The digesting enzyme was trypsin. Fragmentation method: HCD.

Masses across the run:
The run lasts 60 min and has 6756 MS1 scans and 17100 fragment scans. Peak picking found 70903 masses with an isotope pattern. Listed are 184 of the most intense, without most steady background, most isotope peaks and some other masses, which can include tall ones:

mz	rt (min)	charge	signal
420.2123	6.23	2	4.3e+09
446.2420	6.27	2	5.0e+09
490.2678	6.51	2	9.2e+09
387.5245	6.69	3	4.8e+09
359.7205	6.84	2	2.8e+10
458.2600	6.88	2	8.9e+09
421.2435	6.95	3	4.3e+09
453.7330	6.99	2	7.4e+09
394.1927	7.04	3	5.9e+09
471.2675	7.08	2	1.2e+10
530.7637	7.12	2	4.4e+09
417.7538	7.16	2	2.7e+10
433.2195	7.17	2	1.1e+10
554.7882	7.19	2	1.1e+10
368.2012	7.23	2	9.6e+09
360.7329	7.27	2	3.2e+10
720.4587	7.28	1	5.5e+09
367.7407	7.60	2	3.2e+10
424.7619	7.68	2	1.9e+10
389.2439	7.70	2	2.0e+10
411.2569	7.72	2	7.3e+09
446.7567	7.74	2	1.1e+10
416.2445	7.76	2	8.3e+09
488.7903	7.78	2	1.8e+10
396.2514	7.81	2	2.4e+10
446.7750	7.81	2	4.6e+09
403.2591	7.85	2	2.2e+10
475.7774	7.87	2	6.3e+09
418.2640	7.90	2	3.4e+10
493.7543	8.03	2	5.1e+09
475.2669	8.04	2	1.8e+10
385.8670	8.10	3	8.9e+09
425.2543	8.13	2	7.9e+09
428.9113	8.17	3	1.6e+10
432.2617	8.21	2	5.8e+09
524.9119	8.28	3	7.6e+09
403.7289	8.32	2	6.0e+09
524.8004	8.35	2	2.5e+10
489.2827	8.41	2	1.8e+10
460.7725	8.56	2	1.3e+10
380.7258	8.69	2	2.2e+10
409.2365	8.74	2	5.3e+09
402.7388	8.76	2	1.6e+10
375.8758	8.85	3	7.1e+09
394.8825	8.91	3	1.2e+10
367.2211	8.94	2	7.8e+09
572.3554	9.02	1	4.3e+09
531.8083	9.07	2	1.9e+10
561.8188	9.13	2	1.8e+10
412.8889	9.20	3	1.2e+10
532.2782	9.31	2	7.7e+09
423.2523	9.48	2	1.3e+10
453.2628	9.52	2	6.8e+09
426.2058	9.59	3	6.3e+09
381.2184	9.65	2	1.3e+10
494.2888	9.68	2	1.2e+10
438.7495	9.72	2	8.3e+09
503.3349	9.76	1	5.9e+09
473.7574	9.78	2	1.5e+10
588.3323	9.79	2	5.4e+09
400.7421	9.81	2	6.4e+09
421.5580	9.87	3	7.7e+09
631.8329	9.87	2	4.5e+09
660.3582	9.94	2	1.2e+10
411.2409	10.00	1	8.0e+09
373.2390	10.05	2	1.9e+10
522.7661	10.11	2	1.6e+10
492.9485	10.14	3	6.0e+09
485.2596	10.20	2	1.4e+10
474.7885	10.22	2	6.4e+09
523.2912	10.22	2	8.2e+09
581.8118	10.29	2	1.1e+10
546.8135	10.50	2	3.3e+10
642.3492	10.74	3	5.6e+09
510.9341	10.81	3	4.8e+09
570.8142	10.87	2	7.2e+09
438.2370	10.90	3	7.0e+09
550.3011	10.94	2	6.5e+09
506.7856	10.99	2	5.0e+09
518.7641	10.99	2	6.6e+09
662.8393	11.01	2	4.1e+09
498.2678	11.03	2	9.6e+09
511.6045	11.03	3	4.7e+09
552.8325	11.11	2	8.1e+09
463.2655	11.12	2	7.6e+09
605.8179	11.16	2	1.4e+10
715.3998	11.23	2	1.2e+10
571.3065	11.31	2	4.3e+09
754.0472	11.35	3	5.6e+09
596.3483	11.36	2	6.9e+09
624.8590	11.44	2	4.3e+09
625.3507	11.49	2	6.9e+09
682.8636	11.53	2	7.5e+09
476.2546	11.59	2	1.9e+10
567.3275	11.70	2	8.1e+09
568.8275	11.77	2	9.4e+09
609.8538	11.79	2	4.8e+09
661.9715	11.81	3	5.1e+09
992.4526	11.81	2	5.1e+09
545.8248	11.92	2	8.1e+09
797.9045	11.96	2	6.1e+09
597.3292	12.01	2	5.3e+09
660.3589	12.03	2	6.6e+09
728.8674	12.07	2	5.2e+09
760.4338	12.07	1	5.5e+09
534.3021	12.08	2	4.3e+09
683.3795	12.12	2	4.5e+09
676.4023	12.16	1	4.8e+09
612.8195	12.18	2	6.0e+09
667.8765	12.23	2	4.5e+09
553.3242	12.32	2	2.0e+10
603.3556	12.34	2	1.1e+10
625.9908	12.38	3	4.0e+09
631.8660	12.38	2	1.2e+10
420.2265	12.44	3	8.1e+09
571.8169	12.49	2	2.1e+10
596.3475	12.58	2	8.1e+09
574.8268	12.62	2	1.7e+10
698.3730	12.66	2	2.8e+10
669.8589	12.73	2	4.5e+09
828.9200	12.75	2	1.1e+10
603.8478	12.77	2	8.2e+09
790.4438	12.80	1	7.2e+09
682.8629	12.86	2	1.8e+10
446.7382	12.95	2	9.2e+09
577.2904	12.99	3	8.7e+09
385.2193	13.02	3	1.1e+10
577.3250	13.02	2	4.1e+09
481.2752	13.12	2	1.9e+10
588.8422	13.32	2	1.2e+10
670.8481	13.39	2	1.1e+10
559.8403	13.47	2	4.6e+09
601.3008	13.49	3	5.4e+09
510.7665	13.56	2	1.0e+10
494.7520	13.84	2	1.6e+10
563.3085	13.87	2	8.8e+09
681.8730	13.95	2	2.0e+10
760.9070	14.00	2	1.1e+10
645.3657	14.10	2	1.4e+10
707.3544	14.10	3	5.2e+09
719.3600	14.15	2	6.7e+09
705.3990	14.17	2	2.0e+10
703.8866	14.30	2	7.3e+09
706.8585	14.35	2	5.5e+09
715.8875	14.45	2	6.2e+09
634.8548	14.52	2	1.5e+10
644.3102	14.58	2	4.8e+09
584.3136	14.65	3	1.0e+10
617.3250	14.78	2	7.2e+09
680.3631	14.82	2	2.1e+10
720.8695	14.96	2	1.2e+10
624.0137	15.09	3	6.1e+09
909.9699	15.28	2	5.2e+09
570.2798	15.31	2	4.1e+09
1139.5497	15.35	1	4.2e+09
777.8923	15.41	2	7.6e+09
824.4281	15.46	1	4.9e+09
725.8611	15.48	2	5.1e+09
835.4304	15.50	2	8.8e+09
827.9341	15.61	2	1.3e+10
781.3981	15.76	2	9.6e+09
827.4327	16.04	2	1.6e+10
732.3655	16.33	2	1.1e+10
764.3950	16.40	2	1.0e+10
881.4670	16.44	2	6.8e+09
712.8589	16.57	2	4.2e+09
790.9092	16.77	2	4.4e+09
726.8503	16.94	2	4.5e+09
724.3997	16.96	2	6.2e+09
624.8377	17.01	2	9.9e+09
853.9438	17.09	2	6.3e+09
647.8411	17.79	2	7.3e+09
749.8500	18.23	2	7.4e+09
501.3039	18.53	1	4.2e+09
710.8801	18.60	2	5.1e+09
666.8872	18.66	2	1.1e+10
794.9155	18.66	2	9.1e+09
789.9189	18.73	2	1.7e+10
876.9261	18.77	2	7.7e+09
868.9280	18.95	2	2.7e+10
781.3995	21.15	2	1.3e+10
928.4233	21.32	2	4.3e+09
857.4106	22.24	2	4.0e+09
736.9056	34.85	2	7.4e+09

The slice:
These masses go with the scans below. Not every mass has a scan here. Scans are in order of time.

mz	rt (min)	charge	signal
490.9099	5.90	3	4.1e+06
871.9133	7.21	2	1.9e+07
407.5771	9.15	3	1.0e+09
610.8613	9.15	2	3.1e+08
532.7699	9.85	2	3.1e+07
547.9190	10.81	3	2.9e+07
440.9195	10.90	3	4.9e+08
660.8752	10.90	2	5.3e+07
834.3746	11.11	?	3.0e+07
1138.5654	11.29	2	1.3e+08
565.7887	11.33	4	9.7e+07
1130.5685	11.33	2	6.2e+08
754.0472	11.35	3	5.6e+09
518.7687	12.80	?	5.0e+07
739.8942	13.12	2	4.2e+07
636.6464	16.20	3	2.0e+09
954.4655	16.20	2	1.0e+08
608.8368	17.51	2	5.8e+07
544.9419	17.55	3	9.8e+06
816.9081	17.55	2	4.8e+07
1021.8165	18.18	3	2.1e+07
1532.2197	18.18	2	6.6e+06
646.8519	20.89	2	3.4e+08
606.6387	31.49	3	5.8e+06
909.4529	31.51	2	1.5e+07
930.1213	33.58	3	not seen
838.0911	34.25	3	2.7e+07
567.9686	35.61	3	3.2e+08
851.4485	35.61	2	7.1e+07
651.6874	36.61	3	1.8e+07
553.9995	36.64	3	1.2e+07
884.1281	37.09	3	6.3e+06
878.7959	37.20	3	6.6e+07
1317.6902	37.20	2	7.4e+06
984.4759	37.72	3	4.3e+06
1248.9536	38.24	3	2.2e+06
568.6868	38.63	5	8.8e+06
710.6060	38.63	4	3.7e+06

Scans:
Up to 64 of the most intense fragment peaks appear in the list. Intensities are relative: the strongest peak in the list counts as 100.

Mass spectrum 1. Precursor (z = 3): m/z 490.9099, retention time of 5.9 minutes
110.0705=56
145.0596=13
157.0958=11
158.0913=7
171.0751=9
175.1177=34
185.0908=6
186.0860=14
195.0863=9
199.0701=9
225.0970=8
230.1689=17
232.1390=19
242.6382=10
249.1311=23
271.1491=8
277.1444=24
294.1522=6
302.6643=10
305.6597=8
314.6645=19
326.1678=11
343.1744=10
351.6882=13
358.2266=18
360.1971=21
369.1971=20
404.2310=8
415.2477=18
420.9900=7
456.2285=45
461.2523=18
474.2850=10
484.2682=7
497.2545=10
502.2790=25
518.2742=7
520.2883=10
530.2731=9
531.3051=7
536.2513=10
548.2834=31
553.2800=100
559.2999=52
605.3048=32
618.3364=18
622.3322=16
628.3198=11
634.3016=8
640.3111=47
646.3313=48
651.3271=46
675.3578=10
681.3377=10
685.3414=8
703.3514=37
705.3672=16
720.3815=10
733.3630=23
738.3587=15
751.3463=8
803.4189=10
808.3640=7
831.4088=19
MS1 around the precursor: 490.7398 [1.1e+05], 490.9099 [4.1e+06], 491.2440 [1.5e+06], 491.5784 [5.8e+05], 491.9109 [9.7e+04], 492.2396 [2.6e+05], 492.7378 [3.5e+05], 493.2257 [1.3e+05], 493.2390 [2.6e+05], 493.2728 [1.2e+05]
Interpreted peaks: immonium H (110.0705), y1-NH3 (158.0913), y1 (175.1177), tag ion (230.1689), y4^2+ (249.1311), y6^2+ (326.1678), y3 (360.1971), b2 (404.2310), b3 (461.2523), y4 (497.2545), a4 (520.2883), b4-H2O (530.2731), b4 (548.2834), b5 (605.3048), y6-NH3 (634.3016), y6 (651.3271), a6 (705.3672), b6 (733.3630), y7 (738.3587)
Plausible peptides:
* (+229.16)-SSGSGQSPGHGQR [very strong]

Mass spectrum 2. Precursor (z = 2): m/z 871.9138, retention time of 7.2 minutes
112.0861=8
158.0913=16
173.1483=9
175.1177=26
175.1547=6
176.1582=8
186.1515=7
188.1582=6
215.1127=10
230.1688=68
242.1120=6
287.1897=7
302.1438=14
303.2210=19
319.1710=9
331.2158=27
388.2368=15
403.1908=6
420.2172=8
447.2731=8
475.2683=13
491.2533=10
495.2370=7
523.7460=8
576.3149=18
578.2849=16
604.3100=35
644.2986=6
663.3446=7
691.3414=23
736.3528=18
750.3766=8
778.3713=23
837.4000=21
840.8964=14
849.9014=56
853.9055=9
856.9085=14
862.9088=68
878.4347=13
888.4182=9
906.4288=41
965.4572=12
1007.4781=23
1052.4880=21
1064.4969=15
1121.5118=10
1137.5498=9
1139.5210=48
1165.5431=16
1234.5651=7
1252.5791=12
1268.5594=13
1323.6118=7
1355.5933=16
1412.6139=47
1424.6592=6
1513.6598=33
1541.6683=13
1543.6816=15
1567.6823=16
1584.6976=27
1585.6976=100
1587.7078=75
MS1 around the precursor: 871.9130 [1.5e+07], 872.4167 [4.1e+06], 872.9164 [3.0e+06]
Interpreted peaks: immonium R-NH3 (112.0861), y1-NH3 (158.0913), y1 (175.1177), y2-NH3 (215.1127), tag ion (230.1688), y3-NH3 (302.1438), a1 (303.2210), y3 (319.1710), b1 (331.2158), b2 (388.2368), y4-NH3 (403.1908), y4 (420.2172), a3 (447.2731), b3 (475.2683), y5 (491.2533), a4 (576.3149), y6 (578.2849), b4 (604.3100), a5 (663.3446), b5 (691.3414), y8 (736.3528), a6 (750.3766), b6 (778.3713), y9 (837.4000), precursor-H2O^2+ (862.9088), a7 (878.4347), b7-H2O (888.4182), b7 (906.4288), y10 (965.4572), b8 (1007.4781), y11 (1052.4880), b9 (1064.4969), y12-H2O (1121.5118), a10 (1137.5498), y12 (1139.5210), b10 (1165.5431), b11-H2O (1234.5651), b11 (1252.5791), y13 (1268.5594), b12 (1323.6118), y14 (1355.5933), y15 (1412.6139), b13 (1424.6592)
Plausible peptides:
* (+229.16)-TGSESSQTGTSATSGR [very strong]

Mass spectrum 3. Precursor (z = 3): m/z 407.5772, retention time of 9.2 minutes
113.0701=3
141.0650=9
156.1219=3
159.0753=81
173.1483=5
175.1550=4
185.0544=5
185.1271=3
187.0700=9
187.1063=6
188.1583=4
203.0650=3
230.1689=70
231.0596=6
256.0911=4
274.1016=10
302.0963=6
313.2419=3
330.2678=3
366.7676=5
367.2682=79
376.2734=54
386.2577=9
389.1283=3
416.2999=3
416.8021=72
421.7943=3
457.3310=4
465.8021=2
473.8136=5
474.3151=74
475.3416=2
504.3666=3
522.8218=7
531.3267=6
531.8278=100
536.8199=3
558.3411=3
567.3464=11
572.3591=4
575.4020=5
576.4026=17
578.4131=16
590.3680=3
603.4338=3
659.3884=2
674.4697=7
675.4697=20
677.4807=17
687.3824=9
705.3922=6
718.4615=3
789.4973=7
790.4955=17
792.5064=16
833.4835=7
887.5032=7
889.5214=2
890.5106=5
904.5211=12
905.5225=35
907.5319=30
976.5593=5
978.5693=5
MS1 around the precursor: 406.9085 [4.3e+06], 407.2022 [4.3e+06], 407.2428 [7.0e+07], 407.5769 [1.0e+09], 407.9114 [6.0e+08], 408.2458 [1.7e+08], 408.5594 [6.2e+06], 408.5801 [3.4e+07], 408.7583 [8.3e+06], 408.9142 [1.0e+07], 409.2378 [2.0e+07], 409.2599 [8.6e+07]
Interpreted peaks: b2-H2O (141.0650), b2 (159.0753), int(AD) (187.0700), int(DD-CO) (203.0650), tag ion (230.1689), int(DD) (231.0596), b3-H2O (256.0911), b3 (274.1016), int(ADD) (302.0963), y2^2+ (367.2682), y1 (376.2734), b4 (389.1283), y3^2+ (416.8021), int(VK(+229.16)) (457.3310), y4-NH3^2+ (465.8021), y4^2+ (474.3151), y5-H2O^2+ (522.8218), y5^2+ (531.8278), y6-H2O^2+ (558.3411), y6^2+ (567.3464), int(DVK(+229.16)) (572.3591), int(DDVK(+229.16)) (687.3824)
Plausible peptides:
* SADDVK(+229.16)K(+229.16) [very strong]

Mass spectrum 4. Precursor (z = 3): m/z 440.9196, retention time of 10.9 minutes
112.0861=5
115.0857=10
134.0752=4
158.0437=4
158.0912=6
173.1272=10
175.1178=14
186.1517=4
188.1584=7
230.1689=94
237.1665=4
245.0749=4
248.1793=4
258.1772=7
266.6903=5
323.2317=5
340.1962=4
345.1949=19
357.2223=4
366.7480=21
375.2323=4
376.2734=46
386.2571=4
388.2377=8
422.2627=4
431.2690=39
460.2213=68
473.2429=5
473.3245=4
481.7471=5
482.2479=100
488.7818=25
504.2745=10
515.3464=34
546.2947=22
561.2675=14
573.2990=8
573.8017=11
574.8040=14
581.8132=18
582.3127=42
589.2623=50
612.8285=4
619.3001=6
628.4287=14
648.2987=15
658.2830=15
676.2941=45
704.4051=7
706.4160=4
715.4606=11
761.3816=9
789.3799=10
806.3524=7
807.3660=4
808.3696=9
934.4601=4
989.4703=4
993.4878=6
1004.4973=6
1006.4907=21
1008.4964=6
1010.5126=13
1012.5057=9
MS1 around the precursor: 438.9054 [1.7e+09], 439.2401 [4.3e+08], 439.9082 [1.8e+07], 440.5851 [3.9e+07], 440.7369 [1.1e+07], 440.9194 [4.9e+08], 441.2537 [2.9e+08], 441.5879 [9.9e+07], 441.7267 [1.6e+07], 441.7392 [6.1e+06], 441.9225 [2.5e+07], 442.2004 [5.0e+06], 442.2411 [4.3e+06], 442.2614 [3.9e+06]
Interpreted peaks: immonium R-NH3 (112.0861), tag ion (230.1689), int(DE) (245.0749), y2-NH3^2+ (258.1772), y2^2+ (266.6903), y3^2+ (323.2317), b1 (345.1949), int(SLR) (357.2223), y4^2+ (366.7480), y1 (376.2734), y5-H2O^2+ (422.2627), y5^2+ (431.2690), b2 (460.2213), b6^2+ (473.2429), y6^2+ (488.7818), y2-NH3 (515.3464), a3 (561.2675), b3 (589.2623), y3-NH3 (628.4287), a4 (648.2987), b4-H2O (658.2830), b4 (676.2941), y4-NH3 (715.4606), a5 (761.3816), b5 (789.3799)
Plausible peptides:
* (+229.16)-DDESLRK(+229.16) [very strong]

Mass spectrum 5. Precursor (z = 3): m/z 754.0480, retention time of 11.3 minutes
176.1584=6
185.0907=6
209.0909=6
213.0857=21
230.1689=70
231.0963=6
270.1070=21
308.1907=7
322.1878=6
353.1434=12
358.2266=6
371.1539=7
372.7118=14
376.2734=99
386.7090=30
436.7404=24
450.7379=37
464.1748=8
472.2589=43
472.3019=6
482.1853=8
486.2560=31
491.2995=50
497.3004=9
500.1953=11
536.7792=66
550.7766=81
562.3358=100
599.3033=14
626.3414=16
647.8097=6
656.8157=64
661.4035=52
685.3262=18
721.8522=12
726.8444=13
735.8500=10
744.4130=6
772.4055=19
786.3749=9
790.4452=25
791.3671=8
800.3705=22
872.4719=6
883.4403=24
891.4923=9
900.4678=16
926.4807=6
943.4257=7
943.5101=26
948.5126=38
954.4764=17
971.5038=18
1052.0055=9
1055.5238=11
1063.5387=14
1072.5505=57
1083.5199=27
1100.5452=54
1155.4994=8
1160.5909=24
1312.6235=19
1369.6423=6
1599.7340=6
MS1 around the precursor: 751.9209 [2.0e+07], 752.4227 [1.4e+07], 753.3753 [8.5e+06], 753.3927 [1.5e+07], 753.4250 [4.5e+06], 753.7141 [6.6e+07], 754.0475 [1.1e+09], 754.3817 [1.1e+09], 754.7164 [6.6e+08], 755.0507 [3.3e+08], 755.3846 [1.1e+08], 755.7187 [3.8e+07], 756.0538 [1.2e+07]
Interpreted peaks: int(PD-CO) (185.0907), int(PD) (213.0857), tag ion (230.1689), int(TE) (231.0963), int(PDG) (270.1070), b3^2+ (322.1878), b1 (358.2266), int(PDGT) (371.1539), y1 (376.2734), b4^2+ (386.7090), b5^2+ (450.7379), b6^2+ (486.2560), y2 (491.2995), b2-NH3 (497.3004), int(PDGTE) (500.1953), b7^2+ (550.7766), y3 (562.3358), b8^2+ (599.3033), b3-NH3 (626.3414), b9-H2O^2+ (647.8097), b9^2+ (656.8157), y4 (661.4035), b10^2+ (685.3262), b11-H2O^2+ (726.8444), b11^2+ (735.8500), a4 (744.4130), b4 (772.4055), y5 (790.4452), b12-H2O^2+ (791.3671), b12^2+ (800.3705), a5 (872.4719), b5-NH3 (883.4403), y6 (891.4923), b5 (900.4678), a6 (943.5101), y7 (948.5126), b6-NH3 (954.4764), b6 (971.5038), y8 (1063.5387), a7 (1072.5505), b7-NH3 (1083.5199), b7 (1100.5452), y9 (1160.5909), b9 (1312.6235), b10 (1369.6423), b12 (1599.7340)
Plausible peptides:
* (+229.16)-QREEQAEPDGTEVADK(+229.16) [very strong]

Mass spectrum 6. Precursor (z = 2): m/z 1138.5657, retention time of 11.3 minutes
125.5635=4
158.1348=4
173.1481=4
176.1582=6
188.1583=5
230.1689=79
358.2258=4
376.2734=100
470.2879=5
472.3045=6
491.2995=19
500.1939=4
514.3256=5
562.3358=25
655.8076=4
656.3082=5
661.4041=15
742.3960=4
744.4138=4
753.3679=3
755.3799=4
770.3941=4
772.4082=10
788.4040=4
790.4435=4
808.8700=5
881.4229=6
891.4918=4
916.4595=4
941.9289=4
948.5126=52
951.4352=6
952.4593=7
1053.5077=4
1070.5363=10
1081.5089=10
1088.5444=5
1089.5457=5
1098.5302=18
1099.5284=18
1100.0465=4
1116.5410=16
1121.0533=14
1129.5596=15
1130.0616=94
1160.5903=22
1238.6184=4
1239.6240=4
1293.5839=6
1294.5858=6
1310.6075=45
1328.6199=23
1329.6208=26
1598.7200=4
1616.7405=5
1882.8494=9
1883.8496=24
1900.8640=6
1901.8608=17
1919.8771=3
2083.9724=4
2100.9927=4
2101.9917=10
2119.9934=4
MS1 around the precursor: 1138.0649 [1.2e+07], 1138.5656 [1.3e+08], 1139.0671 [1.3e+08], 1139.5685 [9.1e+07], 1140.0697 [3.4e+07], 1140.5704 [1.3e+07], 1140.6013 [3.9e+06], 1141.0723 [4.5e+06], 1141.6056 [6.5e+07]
Interpreted peaks: none
Plausible peptides: no reliable match

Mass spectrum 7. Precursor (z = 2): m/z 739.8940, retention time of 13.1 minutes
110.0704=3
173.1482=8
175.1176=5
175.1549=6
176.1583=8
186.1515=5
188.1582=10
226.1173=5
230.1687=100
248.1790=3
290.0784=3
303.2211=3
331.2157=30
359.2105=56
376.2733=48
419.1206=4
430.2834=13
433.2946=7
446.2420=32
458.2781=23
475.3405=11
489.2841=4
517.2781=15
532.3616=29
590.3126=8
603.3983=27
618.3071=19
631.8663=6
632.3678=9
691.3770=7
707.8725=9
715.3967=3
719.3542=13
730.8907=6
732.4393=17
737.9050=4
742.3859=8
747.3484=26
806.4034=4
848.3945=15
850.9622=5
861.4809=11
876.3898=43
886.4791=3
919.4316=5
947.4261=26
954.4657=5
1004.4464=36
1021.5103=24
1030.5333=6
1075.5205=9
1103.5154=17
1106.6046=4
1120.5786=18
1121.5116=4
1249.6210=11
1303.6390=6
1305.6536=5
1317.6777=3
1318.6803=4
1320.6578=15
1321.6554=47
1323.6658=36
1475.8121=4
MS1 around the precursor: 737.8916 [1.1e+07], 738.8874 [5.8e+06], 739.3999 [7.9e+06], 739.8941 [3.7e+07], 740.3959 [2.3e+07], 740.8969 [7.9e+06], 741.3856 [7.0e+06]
Interpreted peaks: tag ion (230.1687), int(C(+57.02)E) (290.0784), a1 (331.2157), b1 (359.2105), y1 (376.2733), int(C(+57.02)EE) (419.1206), a2 (430.2834), b2 (458.2781), y2 (475.3405), y3 (532.3616), a3 (590.3126), y4 (603.3983), b3 (618.3071), a4 (719.3542), precursor-H2O^2+ (730.8907), y5 (732.4393), b4 (747.3484), a5 (848.3945), y6 (861.4809), b5 (876.3898), a6 (919.4316), b6 (947.4261), b7 (1004.4464), y7 (1021.5103), a8 (1075.5205), b8 (1103.5154), y8 (1120.5786)
Plausible peptides:
* (+229.16)-EVC(+57.02)EEAGVK(+229.16) [very strong]

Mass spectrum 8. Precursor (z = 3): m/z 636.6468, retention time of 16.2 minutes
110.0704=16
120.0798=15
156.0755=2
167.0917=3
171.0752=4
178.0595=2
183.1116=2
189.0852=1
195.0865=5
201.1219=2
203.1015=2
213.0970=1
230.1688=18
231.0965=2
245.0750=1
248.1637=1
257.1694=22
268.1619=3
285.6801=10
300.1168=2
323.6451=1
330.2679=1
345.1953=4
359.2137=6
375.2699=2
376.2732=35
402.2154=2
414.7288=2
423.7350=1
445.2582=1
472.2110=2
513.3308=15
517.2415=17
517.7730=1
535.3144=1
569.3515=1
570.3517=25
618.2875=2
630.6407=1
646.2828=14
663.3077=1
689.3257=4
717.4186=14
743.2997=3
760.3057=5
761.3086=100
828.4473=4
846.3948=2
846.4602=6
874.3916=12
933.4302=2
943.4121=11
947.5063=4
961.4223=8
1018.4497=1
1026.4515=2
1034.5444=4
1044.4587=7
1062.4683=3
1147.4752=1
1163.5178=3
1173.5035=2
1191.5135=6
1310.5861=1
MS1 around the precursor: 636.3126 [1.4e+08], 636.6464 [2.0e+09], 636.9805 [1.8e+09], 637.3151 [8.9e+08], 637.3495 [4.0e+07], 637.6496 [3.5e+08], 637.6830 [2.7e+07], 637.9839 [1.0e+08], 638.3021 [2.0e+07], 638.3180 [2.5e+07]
Interpreted peaks: immonium H (110.0704), immonium F (120.0798), int(GH-CO) (167.0917), int(ST-H2O) (171.0752), int(IS-H2O) (183.1116), int(ST) (189.0852), int(GH) (195.0865), int(IS) (201.1219), int(TE-CO) (203.1015), tag ion (230.1688), int(TE) (231.0965), int(DE) (245.0750), y2^2+ (257.1694), y3^2+ (285.6801), b1 (345.1953), y4^2+ (359.2137), y1 (376.2732), b2 (402.2154), y5-H2O^2+ (414.7288), y5^2+ (423.7350), y2 (513.3308), b3 (517.2415), y7^2+ (517.7730), y3 (570.3517), a4 (618.2875), precursor-H2O^3+ (630.6407), b4 (646.2828), y4 (717.4186), b5-H2O (743.2997), b5 (761.3086), y5-H2O (828.4473), a6 (846.3948), y5 (846.4602), b6 (874.3916), a7 (933.4302), b7-H2O (943.4121), y6 (947.5063), b7 (961.4223), y7 (1034.5444), b8-H2O (1044.4587), b8 (1062.4683), a9 (1163.5178), b9-H2O (1173.5035), b9 (1191.5135)
Plausible peptides:
* (+229.16)-DGDEDISTEFGHK(+229.16) [strong]

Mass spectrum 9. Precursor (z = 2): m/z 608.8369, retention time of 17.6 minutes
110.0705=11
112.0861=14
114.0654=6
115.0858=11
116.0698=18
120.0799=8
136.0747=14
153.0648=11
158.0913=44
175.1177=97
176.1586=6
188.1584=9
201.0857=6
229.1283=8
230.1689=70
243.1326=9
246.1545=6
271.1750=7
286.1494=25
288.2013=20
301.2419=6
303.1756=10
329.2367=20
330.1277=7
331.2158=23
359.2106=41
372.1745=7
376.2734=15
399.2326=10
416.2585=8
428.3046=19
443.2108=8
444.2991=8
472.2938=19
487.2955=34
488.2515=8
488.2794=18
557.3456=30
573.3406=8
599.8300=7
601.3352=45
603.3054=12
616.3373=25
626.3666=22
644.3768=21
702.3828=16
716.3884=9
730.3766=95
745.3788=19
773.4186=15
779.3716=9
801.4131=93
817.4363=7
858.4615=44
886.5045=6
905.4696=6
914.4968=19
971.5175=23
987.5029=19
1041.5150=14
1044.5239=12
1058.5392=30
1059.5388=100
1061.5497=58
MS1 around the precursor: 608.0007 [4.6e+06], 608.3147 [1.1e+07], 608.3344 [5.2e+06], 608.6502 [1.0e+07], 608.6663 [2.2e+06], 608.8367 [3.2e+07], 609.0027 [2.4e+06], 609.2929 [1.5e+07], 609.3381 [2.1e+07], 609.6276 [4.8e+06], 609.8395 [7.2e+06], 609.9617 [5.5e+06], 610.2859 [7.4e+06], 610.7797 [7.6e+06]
Interpreted peaks: immonium R-NH3 (112.0861), y1-NH3 (158.0913), y1 (175.1177), int(EA) (201.0857), y2-NH3 (229.1283), tag ion (230.1689), int(LE) (243.1326), y2 (246.1545), y3-NH3 (286.1494), y3 (303.1756), int(EEA) (330.1277), a1 (331.2158), b1 (359.2106), int(LEE) (372.1745), y4-NH3 (399.2326), y4 (416.2585), int(LEEA) (443.2108), a2 (444.2991), b2 (472.2938), y5 (487.2955), a3 (573.3406), precursor-H2O^2+ (599.8300), b3 (601.3352), y6 (616.3373), a4 (702.3828), b4 (730.3766), y7 (745.3788), a5 (773.4186), b5 (801.4131), y8 (858.4615), a6 (886.5045), b6 (914.4968), b7 (971.5175)
Plausible peptides:
* (+229.16)-ELEEALGAR [very strong]

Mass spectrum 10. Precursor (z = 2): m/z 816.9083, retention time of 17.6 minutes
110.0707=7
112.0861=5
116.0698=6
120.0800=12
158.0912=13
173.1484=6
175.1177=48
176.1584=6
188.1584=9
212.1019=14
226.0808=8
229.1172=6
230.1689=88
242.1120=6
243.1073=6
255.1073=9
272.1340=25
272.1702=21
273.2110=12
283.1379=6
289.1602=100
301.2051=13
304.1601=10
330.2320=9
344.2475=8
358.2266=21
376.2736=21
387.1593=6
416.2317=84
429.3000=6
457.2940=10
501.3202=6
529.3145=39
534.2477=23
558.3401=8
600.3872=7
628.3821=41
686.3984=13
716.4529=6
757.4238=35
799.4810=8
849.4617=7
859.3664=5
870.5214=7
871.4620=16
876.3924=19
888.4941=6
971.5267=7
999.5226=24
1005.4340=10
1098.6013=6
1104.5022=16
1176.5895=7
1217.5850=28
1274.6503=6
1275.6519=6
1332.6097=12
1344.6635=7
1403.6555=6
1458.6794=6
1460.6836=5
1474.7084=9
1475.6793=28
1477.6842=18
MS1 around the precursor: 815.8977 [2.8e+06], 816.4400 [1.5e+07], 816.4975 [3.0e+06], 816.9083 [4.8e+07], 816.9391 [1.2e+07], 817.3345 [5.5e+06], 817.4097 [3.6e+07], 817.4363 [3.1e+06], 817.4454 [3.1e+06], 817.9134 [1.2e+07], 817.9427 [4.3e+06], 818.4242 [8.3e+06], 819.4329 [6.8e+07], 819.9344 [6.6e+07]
Interpreted peaks: immonium R-NH3 (112.0861), y1-NH3 (158.0912), y1 (175.1177), int(DI) (229.1172), tag ion (230.1689), int(NQ) (243.1073), y2-NH3 (272.1340), a1 (273.2110), y2 (289.1602), b1 (301.2051), y3-NH3 (387.1593), b2 (416.2317), a3 (501.3202), b3 (529.3145), a4 (600.3872), b4 (628.3821), b5 (757.4238), y7-NH3 (859.3664), b6 (871.4620), y7 (876.3924), a7 (971.5267), b7 (999.5226), y8 (1005.4340), b8 (1098.6013), y9 (1104.5022), y10 (1217.5850), y11 (1332.6097), b10 (1344.6635)
Plausible peptides:
* (+229.16)-ADIVENQVMDNR [very strong]
Further peaks fit a co-eluting peptide: (+229.16)-QVTQLAIDTEER (2+, m/z 816.44): y2 (304.1601), b2 (457.2940), y4 (534.2477), b3 (558.3401), b4 (686.3984), b5 (799.4810), b6 (870.5214), y11 (1274.6503)

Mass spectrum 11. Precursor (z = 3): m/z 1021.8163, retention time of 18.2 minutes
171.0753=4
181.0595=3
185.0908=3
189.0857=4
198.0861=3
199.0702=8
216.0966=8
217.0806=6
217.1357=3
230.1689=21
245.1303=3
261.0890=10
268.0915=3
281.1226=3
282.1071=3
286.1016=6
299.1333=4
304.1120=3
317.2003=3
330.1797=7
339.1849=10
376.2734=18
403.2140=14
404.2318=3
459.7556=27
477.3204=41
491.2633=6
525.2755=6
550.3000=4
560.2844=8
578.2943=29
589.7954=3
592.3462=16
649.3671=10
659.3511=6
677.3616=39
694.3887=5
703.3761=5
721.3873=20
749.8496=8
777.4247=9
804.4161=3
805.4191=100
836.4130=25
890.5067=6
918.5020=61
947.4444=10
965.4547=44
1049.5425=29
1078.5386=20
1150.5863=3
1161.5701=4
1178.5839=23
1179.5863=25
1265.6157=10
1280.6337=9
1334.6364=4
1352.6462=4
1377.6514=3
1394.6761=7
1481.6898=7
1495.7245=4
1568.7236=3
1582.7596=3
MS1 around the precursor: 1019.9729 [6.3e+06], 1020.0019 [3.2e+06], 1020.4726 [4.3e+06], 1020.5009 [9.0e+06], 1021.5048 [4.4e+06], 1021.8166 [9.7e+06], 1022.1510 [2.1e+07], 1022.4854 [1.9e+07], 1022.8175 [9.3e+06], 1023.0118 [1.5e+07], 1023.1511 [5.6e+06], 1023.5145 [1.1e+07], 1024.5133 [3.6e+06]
Interpreted peaks: int(ST-H2O) (171.0753), int(ST) (189.0857), int(TN-H2O) (198.0861), int(ES-H2O) (199.0702), int(TN) (216.0966), int(ES) (217.0806), int(LM-CO) (217.1357), tag ion (230.1689), int(LM) (245.1303), int(ME) (261.0890), int(ESS-H2O) (286.1016), int(ESS) (304.1120), b1 (317.2003), y1 (376.2734), b2 (404.2318), y2 (477.3204), b3 (491.2633), a4 (550.3000), b4-H2O (560.2844), b4 (578.2943), y3 (592.3462), a5 (649.3671), b5-H2O (659.3511), b5 (677.3616), y4-H2O (703.3761), y4 (721.3873), a6 (777.4247), b6 (805.4191), y5 (836.4130), a7 (890.5067), b7 (918.5020), y6-H2O (947.4444), y6 (965.4547), b8 (1049.5425), y7 (1078.5386), a9 (1150.5863), b9 (1178.5839), y8 (1179.5863), b10 (1265.6157), y9 (1280.6337), b11-H2O (1334.6364), b11 (1352.6462), y10-NH3 (1377.6514), y10 (1394.6761), b12 (1481.6898), y11 (1495.7245), b13 (1568.7236), y12 (1582.7596)
Plausible peptides:
* (+229.16)-SSSSVQLMESSESTNTTIEDEDTK(+229.16) [very strong]

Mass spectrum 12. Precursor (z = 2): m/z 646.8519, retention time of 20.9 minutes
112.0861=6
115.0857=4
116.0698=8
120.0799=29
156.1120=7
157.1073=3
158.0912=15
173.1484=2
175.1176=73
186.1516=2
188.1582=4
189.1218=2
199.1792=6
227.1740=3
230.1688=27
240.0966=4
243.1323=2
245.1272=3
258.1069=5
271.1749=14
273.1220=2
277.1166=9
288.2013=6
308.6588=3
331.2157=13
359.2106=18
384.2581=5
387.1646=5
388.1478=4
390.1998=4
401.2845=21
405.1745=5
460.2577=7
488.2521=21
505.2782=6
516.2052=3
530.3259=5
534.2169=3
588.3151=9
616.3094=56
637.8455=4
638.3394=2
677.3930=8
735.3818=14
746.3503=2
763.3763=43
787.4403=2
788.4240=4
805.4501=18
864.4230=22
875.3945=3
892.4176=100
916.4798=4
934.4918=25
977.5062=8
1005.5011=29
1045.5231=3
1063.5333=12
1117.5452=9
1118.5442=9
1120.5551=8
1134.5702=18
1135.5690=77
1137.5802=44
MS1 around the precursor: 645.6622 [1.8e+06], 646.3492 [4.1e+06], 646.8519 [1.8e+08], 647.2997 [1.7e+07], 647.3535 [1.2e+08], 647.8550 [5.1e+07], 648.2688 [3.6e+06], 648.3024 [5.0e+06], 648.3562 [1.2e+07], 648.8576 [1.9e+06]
Interpreted peaks: immonium R-NH3 (112.0861), immonium F (120.0799), y1-H2O (157.1073), y1-NH3 (158.0912), y1 (175.1176), int(LL-CO) (199.1792), int(LL) (227.1740), tag ion (230.1688), int(EQ-H2O) (240.0966), int(EL) (243.1323), int(EQ) (258.1069), y2-NH3 (271.1749), int(FE) (277.1166), y2 (288.2013), a1 (331.2157), b1 (359.2106), y3-NH3 (384.2581), int(EQF-H2O) (387.1646), int(FEL) (390.1998), y3 (401.2845), int(EQF) (405.1745), a2 (460.2577), b2 (488.2521), y4 (530.3259), int(EQFE) (534.2169), a3 (588.3151), b3 (616.3094), precursor-H2O^2+ (637.8455), precursor-NH3^2+ (638.3394), y5 (677.3930), a4 (735.3818), b4-NH3 (746.3503), b4 (763.3763), y6-H2O (787.4403), y6-NH3 (788.4240), y6 (805.4501), a5 (864.4230), b5-NH3 (875.3945), b5 (892.4176), y7-H2O (916.4798), y7 (934.4918), a6 (977.5062), b6 (1005.5011)
Plausible peptides:
* (+229.16)-EEQFELLR [very strong]

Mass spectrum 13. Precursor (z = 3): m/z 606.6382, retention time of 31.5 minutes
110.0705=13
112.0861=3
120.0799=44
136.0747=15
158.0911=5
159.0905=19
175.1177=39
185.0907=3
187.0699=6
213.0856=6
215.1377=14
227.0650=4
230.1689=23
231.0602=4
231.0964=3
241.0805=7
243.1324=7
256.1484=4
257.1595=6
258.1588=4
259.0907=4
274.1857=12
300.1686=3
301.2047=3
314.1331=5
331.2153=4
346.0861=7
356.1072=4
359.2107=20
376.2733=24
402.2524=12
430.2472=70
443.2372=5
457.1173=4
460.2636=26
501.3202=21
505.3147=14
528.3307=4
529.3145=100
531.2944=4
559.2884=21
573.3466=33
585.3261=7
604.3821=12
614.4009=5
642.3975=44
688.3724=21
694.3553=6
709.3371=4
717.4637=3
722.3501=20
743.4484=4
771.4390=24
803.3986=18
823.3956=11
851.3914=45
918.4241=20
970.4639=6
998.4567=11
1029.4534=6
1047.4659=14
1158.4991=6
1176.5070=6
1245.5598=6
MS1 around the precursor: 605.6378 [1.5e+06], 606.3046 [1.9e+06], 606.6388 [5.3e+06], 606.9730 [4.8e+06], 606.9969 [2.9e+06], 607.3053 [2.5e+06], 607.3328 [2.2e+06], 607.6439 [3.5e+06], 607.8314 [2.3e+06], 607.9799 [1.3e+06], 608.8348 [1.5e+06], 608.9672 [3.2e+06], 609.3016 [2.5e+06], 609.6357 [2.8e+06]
Interpreted peaks: immonium R-NH3 (112.0861), y1-NH3 (158.0911), immonium W (159.0905), y1 (175.1177), int(LE-CO) (215.1377), tag ion (230.1689), int(DD) (231.0602), int(EE-CO) (231.0964), int(EE-H2O) (241.0805), int(LE) (243.1324), y2-NH3 (257.1595), int(EE) (259.0907), y2 (274.1857), int(LW) (300.1686), a1 (331.2153), int(DDD) (346.0861), b1 (359.2107), a2 (402.2524), b2 (430.2472), y3-NH3 (443.2372), y3 (460.2636), a3 (501.3202), b3 (529.3145), y4 (573.3466), a4 (614.4009), b4 (642.3975), y5 (688.3724), a5 (743.4484), b5 (771.4390), y6 (803.3986), y7 (918.4241), y8-H2O (1029.4534), y8 (1047.4659), y9-H2O (1158.4991), y9 (1176.5070), b9 (1245.5598)
Plausible peptides:
* (+229.16)-EAVLEEDDDLWVR [very strong]

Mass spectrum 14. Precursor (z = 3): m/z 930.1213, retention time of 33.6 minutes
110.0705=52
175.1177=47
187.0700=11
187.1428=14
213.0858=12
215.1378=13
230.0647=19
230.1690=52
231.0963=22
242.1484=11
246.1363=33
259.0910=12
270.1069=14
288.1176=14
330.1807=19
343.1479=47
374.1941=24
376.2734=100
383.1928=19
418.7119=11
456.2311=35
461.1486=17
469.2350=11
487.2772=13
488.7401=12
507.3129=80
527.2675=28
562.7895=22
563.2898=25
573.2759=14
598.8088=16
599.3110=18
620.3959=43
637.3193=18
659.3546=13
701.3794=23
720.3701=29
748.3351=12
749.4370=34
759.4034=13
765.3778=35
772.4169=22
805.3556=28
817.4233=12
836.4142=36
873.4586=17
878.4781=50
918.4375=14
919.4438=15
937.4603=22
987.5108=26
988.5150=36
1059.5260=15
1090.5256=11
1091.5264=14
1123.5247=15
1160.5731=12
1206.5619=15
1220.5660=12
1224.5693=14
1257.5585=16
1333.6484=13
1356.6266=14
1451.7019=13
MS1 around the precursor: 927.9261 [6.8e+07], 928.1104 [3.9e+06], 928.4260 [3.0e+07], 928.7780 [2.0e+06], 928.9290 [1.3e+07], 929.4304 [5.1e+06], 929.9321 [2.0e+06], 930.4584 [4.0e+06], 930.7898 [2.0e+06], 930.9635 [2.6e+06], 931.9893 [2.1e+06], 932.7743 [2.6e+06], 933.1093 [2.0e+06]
Interpreted peaks: tag ion (230.1690), int(TGE-H2O) (270.1069), int(TGE) (288.1176), y1 (376.2734), int(TEDD) (461.1486), y6-H2O^2+ (487.2772), y2 (507.3129), y3 (620.3959), b3 (637.3193), b4-CH4SO (701.3794), y4 (749.4370), b4 (765.3778), b5-CH4SO (772.4169), b5 (836.4142), b6-CH4SO (873.4586), y5 (878.4781), b6-H2O (919.4438), b6 (937.4603), b8-CH4SO (1059.5260), b8 (1123.5247), b9-CH4SO (1160.5731), b9-H2O (1206.5619), b9 (1224.5693), y10 (1451.7019)
Plausible peptides:
* (+229.16)-M(+15.99)M(+15.99)LQATGETITEDDIEELMK(+229.16) [very strong]

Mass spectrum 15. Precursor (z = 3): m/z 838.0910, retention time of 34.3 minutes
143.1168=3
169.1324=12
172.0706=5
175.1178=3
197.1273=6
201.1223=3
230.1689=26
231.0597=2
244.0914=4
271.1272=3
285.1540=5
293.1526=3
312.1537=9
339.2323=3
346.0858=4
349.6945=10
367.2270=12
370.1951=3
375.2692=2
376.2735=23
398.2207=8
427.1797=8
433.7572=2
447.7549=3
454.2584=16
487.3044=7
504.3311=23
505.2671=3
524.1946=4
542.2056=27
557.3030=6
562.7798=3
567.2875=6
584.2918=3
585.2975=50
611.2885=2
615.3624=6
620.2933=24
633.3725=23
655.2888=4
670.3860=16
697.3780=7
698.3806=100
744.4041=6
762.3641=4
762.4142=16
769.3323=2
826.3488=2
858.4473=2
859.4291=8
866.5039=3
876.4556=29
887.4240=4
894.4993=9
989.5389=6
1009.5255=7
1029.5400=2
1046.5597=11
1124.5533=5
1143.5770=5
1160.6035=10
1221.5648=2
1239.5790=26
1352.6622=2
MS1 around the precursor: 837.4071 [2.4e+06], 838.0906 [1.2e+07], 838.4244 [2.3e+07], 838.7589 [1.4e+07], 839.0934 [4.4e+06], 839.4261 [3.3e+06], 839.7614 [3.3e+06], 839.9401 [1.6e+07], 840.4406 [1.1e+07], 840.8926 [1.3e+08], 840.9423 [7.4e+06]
Interpreted peaks: int(PV-CO) (169.1324), int(NG) (172.0706), int(PV) (197.1273), tag ion (230.1689), int(DD) (231.0597), int(NE) (244.0914), int(ING) (285.1540), b3^2+ (293.1526), int(PVD) (312.1537), a1 (339.2323), int(DDD) (346.0858), b4^2+ (349.6945), b1 (367.2270), y1 (376.2735), b5^2+ (398.2207), int(PVDD) (427.1797), b6^2+ (447.7549), b2 (454.2584), y2-NH3 (487.3044), y2 (504.3311), b7^2+ (505.2671), int(PVDDD) (542.2056), a3 (557.3030), b8^2+ (562.7798), b3-H2O (567.2875), b3 (585.2975), b9-H2O^2+ (611.2885), y3-H2O (615.3624), b9^2+ (620.2933), y3 (633.3725), int(PVDDDI) (655.2888), a4 (670.3860), b4 (698.3806), y4-H2O (744.4041), b12^2+ (762.3641), y4 (762.4142), y5-H2O (858.4473), a6 (866.5039), y5 (876.4556), b6 (894.4993), y6 (989.5389), b7 (1009.5255), y7-NH3 (1029.5400), y7 (1046.5597), b8 (1124.5533), y8-NH3 (1143.5770), y8 (1160.6035), b9-H2O (1221.5648), b9 (1239.5790), b10 (1352.6622)
Plausible peptides:
* (+229.16)-HSMLPVDDDINGLNEEQK(+229.16) [very strong]

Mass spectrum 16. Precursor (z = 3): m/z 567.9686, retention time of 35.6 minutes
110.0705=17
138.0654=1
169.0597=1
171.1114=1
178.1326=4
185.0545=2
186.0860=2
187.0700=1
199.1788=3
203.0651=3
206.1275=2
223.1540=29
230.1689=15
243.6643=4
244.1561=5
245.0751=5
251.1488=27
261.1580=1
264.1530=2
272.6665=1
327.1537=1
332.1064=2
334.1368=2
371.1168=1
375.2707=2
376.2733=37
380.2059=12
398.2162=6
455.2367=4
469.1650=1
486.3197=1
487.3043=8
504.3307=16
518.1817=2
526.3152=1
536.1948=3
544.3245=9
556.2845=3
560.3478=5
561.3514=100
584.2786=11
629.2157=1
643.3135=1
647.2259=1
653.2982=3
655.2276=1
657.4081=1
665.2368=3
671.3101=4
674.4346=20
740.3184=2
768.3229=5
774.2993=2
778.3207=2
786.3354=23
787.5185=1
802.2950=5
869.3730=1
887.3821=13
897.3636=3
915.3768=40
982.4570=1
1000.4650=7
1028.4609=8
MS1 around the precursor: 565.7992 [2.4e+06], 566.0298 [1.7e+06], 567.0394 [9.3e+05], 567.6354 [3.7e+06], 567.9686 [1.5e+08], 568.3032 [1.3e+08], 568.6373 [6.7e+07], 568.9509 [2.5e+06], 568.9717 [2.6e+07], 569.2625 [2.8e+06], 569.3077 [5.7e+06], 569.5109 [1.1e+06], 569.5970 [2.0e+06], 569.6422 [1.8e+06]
Interpreted peaks: immonium H (110.0705), int(GE-H2O) (169.0597), int(IG) (171.1114), int(SD-H2O) (185.0545), int(GQ) (186.0860), int(GE) (187.0700), int(SD) (203.0651), a2 (223.1540), tag ion (230.1689), y2-NH3^2+ (244.1561), int(DE) (245.0751), b2 (251.1488), int(IF) (261.1580), y3-NH3^2+ (272.6665), b6-H2O^2+ (327.1537), int(ESD) (332.1064), int(FGE) (334.1368), y1 (376.2733), b3-H2O (380.2059), b3 (398.2162), b4 (455.2367), y2-H2O (486.3197), y2-NH3 (487.3043), y2 (504.3307), y3-NH3 (544.3245), a5 (556.2845), y3 (561.3514), b5 (584.2786), a6 (643.3135), b6-H2O (653.2982), y4-NH3 (657.4081), b6 (671.3101), y4 (674.4346), b7-H2O (768.3229), b7 (786.3354), y5 (787.5185), a8 (887.3821), b8-H2O (897.3636), b8 (915.3768), a9 (1000.4650), b9 (1028.4609)
Plausible peptides:
* HIFGESDELIGQK(+229.16) [very strong]

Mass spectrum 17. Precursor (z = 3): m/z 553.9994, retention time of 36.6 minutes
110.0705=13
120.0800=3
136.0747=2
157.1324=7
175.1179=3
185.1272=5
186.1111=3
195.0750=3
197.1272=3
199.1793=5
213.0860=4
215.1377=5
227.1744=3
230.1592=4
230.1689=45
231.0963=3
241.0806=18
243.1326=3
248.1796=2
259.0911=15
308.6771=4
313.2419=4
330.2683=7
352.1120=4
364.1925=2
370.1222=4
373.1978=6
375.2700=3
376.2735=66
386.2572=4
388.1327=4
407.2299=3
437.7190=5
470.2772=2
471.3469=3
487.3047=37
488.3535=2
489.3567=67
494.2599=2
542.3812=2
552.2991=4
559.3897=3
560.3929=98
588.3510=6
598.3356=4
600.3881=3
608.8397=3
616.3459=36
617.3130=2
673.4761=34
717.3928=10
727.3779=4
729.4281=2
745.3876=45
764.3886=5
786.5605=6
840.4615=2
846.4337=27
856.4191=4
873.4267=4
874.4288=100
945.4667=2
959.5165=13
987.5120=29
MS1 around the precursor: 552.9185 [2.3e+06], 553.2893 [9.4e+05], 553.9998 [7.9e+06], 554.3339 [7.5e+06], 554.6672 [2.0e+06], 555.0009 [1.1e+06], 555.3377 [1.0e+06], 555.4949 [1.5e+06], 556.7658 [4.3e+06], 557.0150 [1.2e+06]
Interpreted peaks: int(IA-CO) (157.1324), int(IA) (185.1272), int(LI-CO) (199.1793), int(EL-CO) (215.1377), int(LI) (227.1744), tag ion (230.1689), int(EE-CO) (231.0963), int(EE-H2O) (241.0806), int(EL) (243.1326), int(EE) (259.0911), b3^2+ (308.6771), a1 (330.2683), b4-H2O^2+ (364.1925), int(EEE-H2O) (370.1222), b4^2+ (373.1978), y1 (376.2735), int(EEE) (388.1327), b5^2+ (437.7190), b2-NH3 (470.2772), y2-H2O (471.3469), b2 (487.3047), y2 (489.3567), b6^2+ (494.2599), y3-H2O (542.3812), y3 (560.3929), a3 (588.3510), b3-H2O (598.3356), b3 (616.3459), y4 (673.4761), a4 (717.3928), b4-H2O (727.3779), b4 (745.3876), y5 (786.5605), a5 (846.4337), b5-H2O (856.4191), b5 (874.4288), a6 (959.5165), b6 (987.5120)
Plausible peptides:
* K(+229.16)EEEELIALK(+229.16) [strong]

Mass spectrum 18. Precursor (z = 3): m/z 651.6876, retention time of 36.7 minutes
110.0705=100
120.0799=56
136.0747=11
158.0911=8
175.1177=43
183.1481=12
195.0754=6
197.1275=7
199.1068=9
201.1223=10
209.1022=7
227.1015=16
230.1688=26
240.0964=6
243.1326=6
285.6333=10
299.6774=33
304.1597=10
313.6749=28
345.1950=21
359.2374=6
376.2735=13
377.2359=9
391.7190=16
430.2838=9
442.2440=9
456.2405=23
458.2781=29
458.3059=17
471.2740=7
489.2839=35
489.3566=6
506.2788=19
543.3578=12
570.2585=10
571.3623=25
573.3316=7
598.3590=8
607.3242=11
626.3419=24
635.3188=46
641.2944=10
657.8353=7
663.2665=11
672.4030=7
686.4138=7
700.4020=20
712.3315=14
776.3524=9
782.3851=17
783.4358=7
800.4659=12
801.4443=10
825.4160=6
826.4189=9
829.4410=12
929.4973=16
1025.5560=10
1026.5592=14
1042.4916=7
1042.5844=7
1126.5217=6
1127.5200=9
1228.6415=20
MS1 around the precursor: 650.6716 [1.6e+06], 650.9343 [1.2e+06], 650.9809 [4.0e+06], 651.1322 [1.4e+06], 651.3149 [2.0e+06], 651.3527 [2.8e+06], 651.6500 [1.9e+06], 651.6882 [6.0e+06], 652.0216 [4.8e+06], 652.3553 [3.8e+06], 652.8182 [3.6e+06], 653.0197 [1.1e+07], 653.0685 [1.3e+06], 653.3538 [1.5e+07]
Interpreted peaks: immonium H (110.0705), y1-NH3 (158.0911), y1 (175.1177), tag ion (230.1688), b4^2+ (313.6749), y3 (359.2374), b6^2+ (391.7190), b7^2+ (456.2405), b3-H2O (471.2740), b3 (489.2839), y5 (543.3578), b4 (626.3419), y6 (672.4030), y7-NH3 (783.4358), y8 (929.4973), y9-NH3 (1025.5560), y9 (1042.5844), y11 (1228.6415)
Plausible peptides:
* (+229.16)-ATSHVGEIEQELALAR [very strong]

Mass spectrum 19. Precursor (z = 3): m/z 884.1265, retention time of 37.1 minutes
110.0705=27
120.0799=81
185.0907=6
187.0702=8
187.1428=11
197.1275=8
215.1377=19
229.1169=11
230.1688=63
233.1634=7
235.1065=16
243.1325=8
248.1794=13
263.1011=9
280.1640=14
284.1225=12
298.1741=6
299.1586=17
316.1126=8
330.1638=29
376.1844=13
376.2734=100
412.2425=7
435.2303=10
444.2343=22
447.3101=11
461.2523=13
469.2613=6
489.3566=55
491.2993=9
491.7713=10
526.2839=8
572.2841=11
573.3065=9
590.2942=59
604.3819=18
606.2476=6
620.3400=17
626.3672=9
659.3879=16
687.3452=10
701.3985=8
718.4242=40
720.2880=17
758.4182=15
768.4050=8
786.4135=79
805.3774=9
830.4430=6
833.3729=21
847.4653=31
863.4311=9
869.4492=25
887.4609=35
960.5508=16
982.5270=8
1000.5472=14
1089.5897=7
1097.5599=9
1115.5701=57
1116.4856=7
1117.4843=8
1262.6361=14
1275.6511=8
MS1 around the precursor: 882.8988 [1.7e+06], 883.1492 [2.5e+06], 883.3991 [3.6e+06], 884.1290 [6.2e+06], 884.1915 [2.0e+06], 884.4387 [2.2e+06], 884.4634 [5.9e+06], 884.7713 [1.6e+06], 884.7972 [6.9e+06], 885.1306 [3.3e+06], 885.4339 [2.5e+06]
Interpreted peaks: none
Plausible peptides: unidentified

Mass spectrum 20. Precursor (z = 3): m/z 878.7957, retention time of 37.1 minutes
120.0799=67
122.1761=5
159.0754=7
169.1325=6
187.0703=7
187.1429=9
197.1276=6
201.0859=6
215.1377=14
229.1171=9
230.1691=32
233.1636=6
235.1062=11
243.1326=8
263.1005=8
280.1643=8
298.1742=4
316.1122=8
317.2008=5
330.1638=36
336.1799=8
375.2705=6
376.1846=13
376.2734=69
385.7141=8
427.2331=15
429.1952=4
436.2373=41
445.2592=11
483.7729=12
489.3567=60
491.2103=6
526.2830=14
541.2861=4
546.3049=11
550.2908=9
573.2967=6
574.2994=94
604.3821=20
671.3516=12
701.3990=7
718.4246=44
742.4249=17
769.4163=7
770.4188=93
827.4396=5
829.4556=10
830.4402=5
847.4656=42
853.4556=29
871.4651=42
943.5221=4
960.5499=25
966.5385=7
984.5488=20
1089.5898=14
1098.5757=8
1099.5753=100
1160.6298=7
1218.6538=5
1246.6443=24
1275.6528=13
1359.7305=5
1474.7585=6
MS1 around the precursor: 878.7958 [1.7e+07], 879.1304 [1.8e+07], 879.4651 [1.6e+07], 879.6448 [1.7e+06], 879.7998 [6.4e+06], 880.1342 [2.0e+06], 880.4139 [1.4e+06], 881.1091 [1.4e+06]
Interpreted peaks: immonium F (120.0799), int(DA-CO) (159.0754), int(PV-CO) (169.1325), int(DA) (187.0703), int(TL-CO) (187.1429), int(PV) (197.1276), int(AE) (201.0859), int(TL) (215.1377), int(LD) (229.1171), tag ion (230.1691), int(DF-CO) (235.1062), int(EL) (243.1326), int(DF) (263.1005), int(PVT-H2O) (280.1643), int(PVT) (298.1742), int(DAE) (316.1122), b1 (317.2008), int(TLD) (330.1638), int(LDF) (376.1846), y1 (376.2734), int(LDAE) (429.1952), b2 (445.2592), y2 (489.3567), int(DFLD) (491.2103), int(PVTLD) (526.2830), a3 (546.3049), b3 (574.2994), y3 (604.3821), b4 (671.3516), y4-NH3 (701.3990), y4 (718.4246), a5 (742.4249), b5 (770.4188), y5-H2O (829.4556), y5-NH3 (830.4402), y5 (847.4656), b6-H2O (853.4556), b6 (871.4651), y6-NH3 (943.5221), y6 (960.5499), b7-H2O (966.5385), b7 (984.5488), y7 (1089.5898), b8 (1099.5753), y8 (1160.6298), a9 (1218.6538), b9 (1246.6443), y9 (1275.6528), b10 (1359.7305), b11 (1474.7585)
Plausible peptides:
* (+229.16)-SQEPVTLDFLDAELENDIK(+229.16) [very strong]

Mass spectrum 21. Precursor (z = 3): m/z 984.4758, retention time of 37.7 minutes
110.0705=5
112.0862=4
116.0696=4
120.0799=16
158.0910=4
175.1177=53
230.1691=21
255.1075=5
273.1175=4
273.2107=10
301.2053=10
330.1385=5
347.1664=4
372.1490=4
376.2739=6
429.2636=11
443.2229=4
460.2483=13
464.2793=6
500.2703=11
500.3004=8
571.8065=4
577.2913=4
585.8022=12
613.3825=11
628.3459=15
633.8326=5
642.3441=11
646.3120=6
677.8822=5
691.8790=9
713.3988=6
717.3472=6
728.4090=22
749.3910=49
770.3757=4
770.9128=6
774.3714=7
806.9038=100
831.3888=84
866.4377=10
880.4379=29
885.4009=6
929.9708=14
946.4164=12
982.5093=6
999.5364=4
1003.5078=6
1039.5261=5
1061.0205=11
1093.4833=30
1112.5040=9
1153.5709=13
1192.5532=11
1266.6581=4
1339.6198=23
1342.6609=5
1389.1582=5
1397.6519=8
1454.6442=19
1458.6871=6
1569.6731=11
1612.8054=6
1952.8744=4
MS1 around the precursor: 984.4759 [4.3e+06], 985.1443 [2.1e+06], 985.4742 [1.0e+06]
Interpreted peaks: immonium R-NH3 (112.0862), immonium F (120.0799), y1-NH3 (158.0910), y1 (175.1177), tag ion (230.1691), y2-NH3 (273.1175), a1 (273.2107), b1 (301.2053), y3-NH3 (330.1385), y3 (347.1664), b2 (429.2636), y4-NH3 (443.2229), y4 (460.2483), b7^2+ (500.2703), b3 (500.3004), b9-NH3^2+ (577.2913), b9^2+ (585.8022), b4 (613.3825), b10-NH3^2+ (633.8326), b10^2+ (642.3441), y6 (646.3120), b11^2+ (691.8790), y7 (717.3472), b5 (728.4090), b12^2+ (749.3910), y8 (774.3714), b13^2+ (806.9038), y9 (831.3888), b14^2+ (880.4379), b15^2+ (929.9708), y10 (946.4164), b7-NH3 (982.5093), b7 (999.5364), b16^2+ (1003.5078), b8-NH3 (1039.5261), b17^2+ (1061.0205), y11 (1093.4833), y21^2+ (1112.5040), y12 (1192.5532), b10-NH3 (1266.6581), y13 (1339.6198), b25^2+ (1389.1582), y14 (1454.6442), y15 (1569.6731), b13 (1612.8054), y19 (1952.8744)
Plausible peptides:
* (+229.16)-AQALDRDGNLVDDFVFDGGAGEIGDR [very strong]

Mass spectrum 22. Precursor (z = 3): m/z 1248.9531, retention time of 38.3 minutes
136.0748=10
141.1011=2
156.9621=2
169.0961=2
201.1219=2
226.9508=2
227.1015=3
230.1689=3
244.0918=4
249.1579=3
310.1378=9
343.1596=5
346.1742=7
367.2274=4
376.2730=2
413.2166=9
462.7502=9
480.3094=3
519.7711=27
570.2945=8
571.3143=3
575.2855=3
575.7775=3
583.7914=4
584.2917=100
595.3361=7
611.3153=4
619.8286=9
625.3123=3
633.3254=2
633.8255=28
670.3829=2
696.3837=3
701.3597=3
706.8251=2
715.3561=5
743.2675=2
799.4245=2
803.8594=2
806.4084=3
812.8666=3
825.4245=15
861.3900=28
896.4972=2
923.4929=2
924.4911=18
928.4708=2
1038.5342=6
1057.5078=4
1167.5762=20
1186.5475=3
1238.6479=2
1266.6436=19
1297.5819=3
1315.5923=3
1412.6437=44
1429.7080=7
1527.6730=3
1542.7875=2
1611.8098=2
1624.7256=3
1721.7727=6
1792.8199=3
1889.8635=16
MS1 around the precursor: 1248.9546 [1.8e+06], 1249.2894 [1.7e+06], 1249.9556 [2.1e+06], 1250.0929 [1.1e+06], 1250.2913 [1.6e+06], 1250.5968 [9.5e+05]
Interpreted peaks: immonium Y (136.0748), int(PA-CO) (141.1011), int(PA) (169.0961), int(IS) (201.1219), y2-H2O (227.1015), tag ion (230.1689), int(NE) (244.0918), int(PPD) (310.1378), int(EVN) (343.1596), b1 (367.2274), b5^2+ (413.2166), b6^2+ (462.7502), b2 (480.3094), b7^2+ (519.7711), y5 (571.3143), b8-H2O^2+ (575.2855), b8-NH3^2+ (575.7775), b8^2+ (584.2917), b3 (595.3361), b9-NH3^2+ (625.3123), b9^2+ (633.8255), y6 (670.3829), b4 (696.3837), y12^2+ (706.8251), b10^2+ (715.3561), int(PEEEEE) (743.2675), y7 (799.4245), y14-H2O^2+ (803.8594), b12-H2O^2+ (806.4084), y14^2+ (812.8666), b5 (825.4245), y15^2+ (861.3900), a6 (896.4972), b6 (924.4911), y8 (928.4708), b7 (1038.5342), y9 (1057.5078), b8 (1167.5762), y10 (1186.5475), a9 (1238.6479), b9 (1266.6436), y11-H2O (1297.5819), y11 (1315.5923), y12 (1412.6437), b10 (1429.7080), y13 (1527.6730), b11 (1542.7875), b12-H2O (1611.8098), y14 (1624.7256), y15 (1721.7727), y16 (1792.8199), y17 (1889.8635)
Plausible peptides:
* (+229.16)-HLDTEVNEVYISLLPAPPDPEEEEEVARVEP [very strong]

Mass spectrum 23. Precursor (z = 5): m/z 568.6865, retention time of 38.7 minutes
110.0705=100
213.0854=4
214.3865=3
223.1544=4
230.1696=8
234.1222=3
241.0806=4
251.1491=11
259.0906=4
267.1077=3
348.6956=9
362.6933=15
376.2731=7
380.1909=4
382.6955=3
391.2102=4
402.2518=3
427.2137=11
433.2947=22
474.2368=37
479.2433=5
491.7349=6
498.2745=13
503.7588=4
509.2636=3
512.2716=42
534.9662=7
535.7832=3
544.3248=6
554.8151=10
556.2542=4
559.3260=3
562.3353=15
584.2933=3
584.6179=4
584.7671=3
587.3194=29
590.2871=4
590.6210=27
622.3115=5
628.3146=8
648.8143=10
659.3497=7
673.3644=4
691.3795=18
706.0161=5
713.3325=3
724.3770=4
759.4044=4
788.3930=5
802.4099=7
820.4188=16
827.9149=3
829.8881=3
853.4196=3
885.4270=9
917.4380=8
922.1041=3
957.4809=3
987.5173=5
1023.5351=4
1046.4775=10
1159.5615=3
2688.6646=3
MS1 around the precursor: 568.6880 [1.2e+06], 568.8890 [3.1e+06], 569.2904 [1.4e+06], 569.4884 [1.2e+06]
Interpreted peaks: immonium H (110.0705), int(LH-CO) (223.1544), tag ion (230.1696), int(EE-H2O) (241.0806), int(LH) (251.1491), int(EE) (259.0906), int(HE) (267.1077), b4^2+ (362.6933), y1 (376.2731), int(LHE) (380.1909), b5^2+ (427.2137), y2 (433.2947), b2 (474.2368), y6^2+ (479.2433), b6^2+ (491.7349), b9^3+ (509.2636), y7^2+ (535.7832), y3-H2O (544.3248), b7^2+ (556.2542), a3 (559.3260), y3 (562.3353), y8-H2O^2+ (584.2933), b8^2+ (584.7671), b3 (587.3194), b11^3+ (590.6210), b12^3+ (628.3146), y9-H2O^2+ (648.8143), int(GK(+229.16)ED) (659.3497), y4-H2O (673.3644), y4 (691.3795), y14^3+ (706.0161), b4 (724.3770), y5-H2O (802.4099), y5 (820.4188), b10^2+ (827.9149), b5 (853.4196), b11^2+ (885.4270), y6 (957.4809)
Plausible peptides:
* (+229.16)-EDLHEEEGK(+229.16)EDLHEEEGK(+229.16) [very strong]

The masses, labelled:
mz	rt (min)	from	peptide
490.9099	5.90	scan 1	(+229.16)-SSGSGQSPGHGQR
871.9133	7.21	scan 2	(+229.16)-TGSESSQTGTSATSGR
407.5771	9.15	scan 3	SADDVK(+229.16)K(+229.16)
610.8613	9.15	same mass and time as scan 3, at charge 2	SADDVK(+229.16)K(+229.16)
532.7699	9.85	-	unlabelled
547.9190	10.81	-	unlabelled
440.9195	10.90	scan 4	(+229.16)-DDESLRK(+229.16)
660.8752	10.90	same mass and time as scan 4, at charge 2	(+229.16)-DDESLRK(+229.16)
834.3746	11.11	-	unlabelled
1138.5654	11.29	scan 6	unlabelled
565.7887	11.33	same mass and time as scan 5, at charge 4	(+229.16)-QREEQAEPDGTEVADK(+229.16)
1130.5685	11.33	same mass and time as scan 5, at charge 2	(+229.16)-QREEQAEPDGTEVADK(+229.16)
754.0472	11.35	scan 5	(+229.16)-QREEQAEPDGTEVADK(+229.16)
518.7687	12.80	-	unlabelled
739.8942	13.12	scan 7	(+229.16)-EVC(+57.02)EEAGVK(+229.16)
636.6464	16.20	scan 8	(+229.16)-DGDEDISTEFGHK(+229.16)
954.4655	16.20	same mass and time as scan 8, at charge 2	(+229.16)-DGDEDISTEFGHK(+229.16)
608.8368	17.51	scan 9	(+229.16)-ELEEALGAR
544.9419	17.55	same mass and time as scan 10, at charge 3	(+229.16)-ADIVENQVMDNR
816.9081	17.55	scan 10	(+229.16)-ADIVENQVMDNR
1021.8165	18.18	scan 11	(+229.16)-SSSSVQLMESSESTNTTIEDEDTK(+229.16)
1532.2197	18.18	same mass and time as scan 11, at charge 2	(+229.16)-SSSSVQLMESSESTNTTIEDEDTK(+229.16)
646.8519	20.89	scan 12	(+229.16)-EEQFELLR
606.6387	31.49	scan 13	(+229.16)-EAVLEEDDDLWVR
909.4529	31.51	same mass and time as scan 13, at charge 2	(+229.16)-EAVLEEDDDLWVR
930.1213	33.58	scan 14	(+229.16)-M(+15.99)M(+15.99)LQATGETITEDDIEELMK(+229.16)
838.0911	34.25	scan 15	(+229.16)-HSMLPVDDDINGLNEEQK(+229.16)
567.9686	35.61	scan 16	HIFGESDELIGQK(+229.16)
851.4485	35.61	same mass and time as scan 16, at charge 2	HIFGESDELIGQK(+229.16)
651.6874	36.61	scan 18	(+229.16)-ATSHVGEIEQELALAR
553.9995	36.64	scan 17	K(+229.16)EEEELIALK(+229.16)
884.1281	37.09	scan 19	unlabelled
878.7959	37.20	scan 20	(+229.16)-SQEPVTLDFLDAELENDIK(+229.16)
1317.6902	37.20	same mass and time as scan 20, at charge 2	(+229.16)-SQEPVTLDFLDAELENDIK(+229.16)
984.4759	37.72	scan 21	(+229.16)-AQALDRDGNLVDDFVFDGGAGEIGDR
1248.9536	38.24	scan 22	(+229.16)-HLDTEVNEVYISLLPAPPDPEEEEEVARVEP
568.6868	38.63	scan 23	(+229.16)-EDLHEEEGK(+229.16)EDLHEEEGK(+229.16)
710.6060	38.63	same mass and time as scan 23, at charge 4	(+229.16)-EDLHEEEGK(+229.16)EDLHEEEGK(+229.16)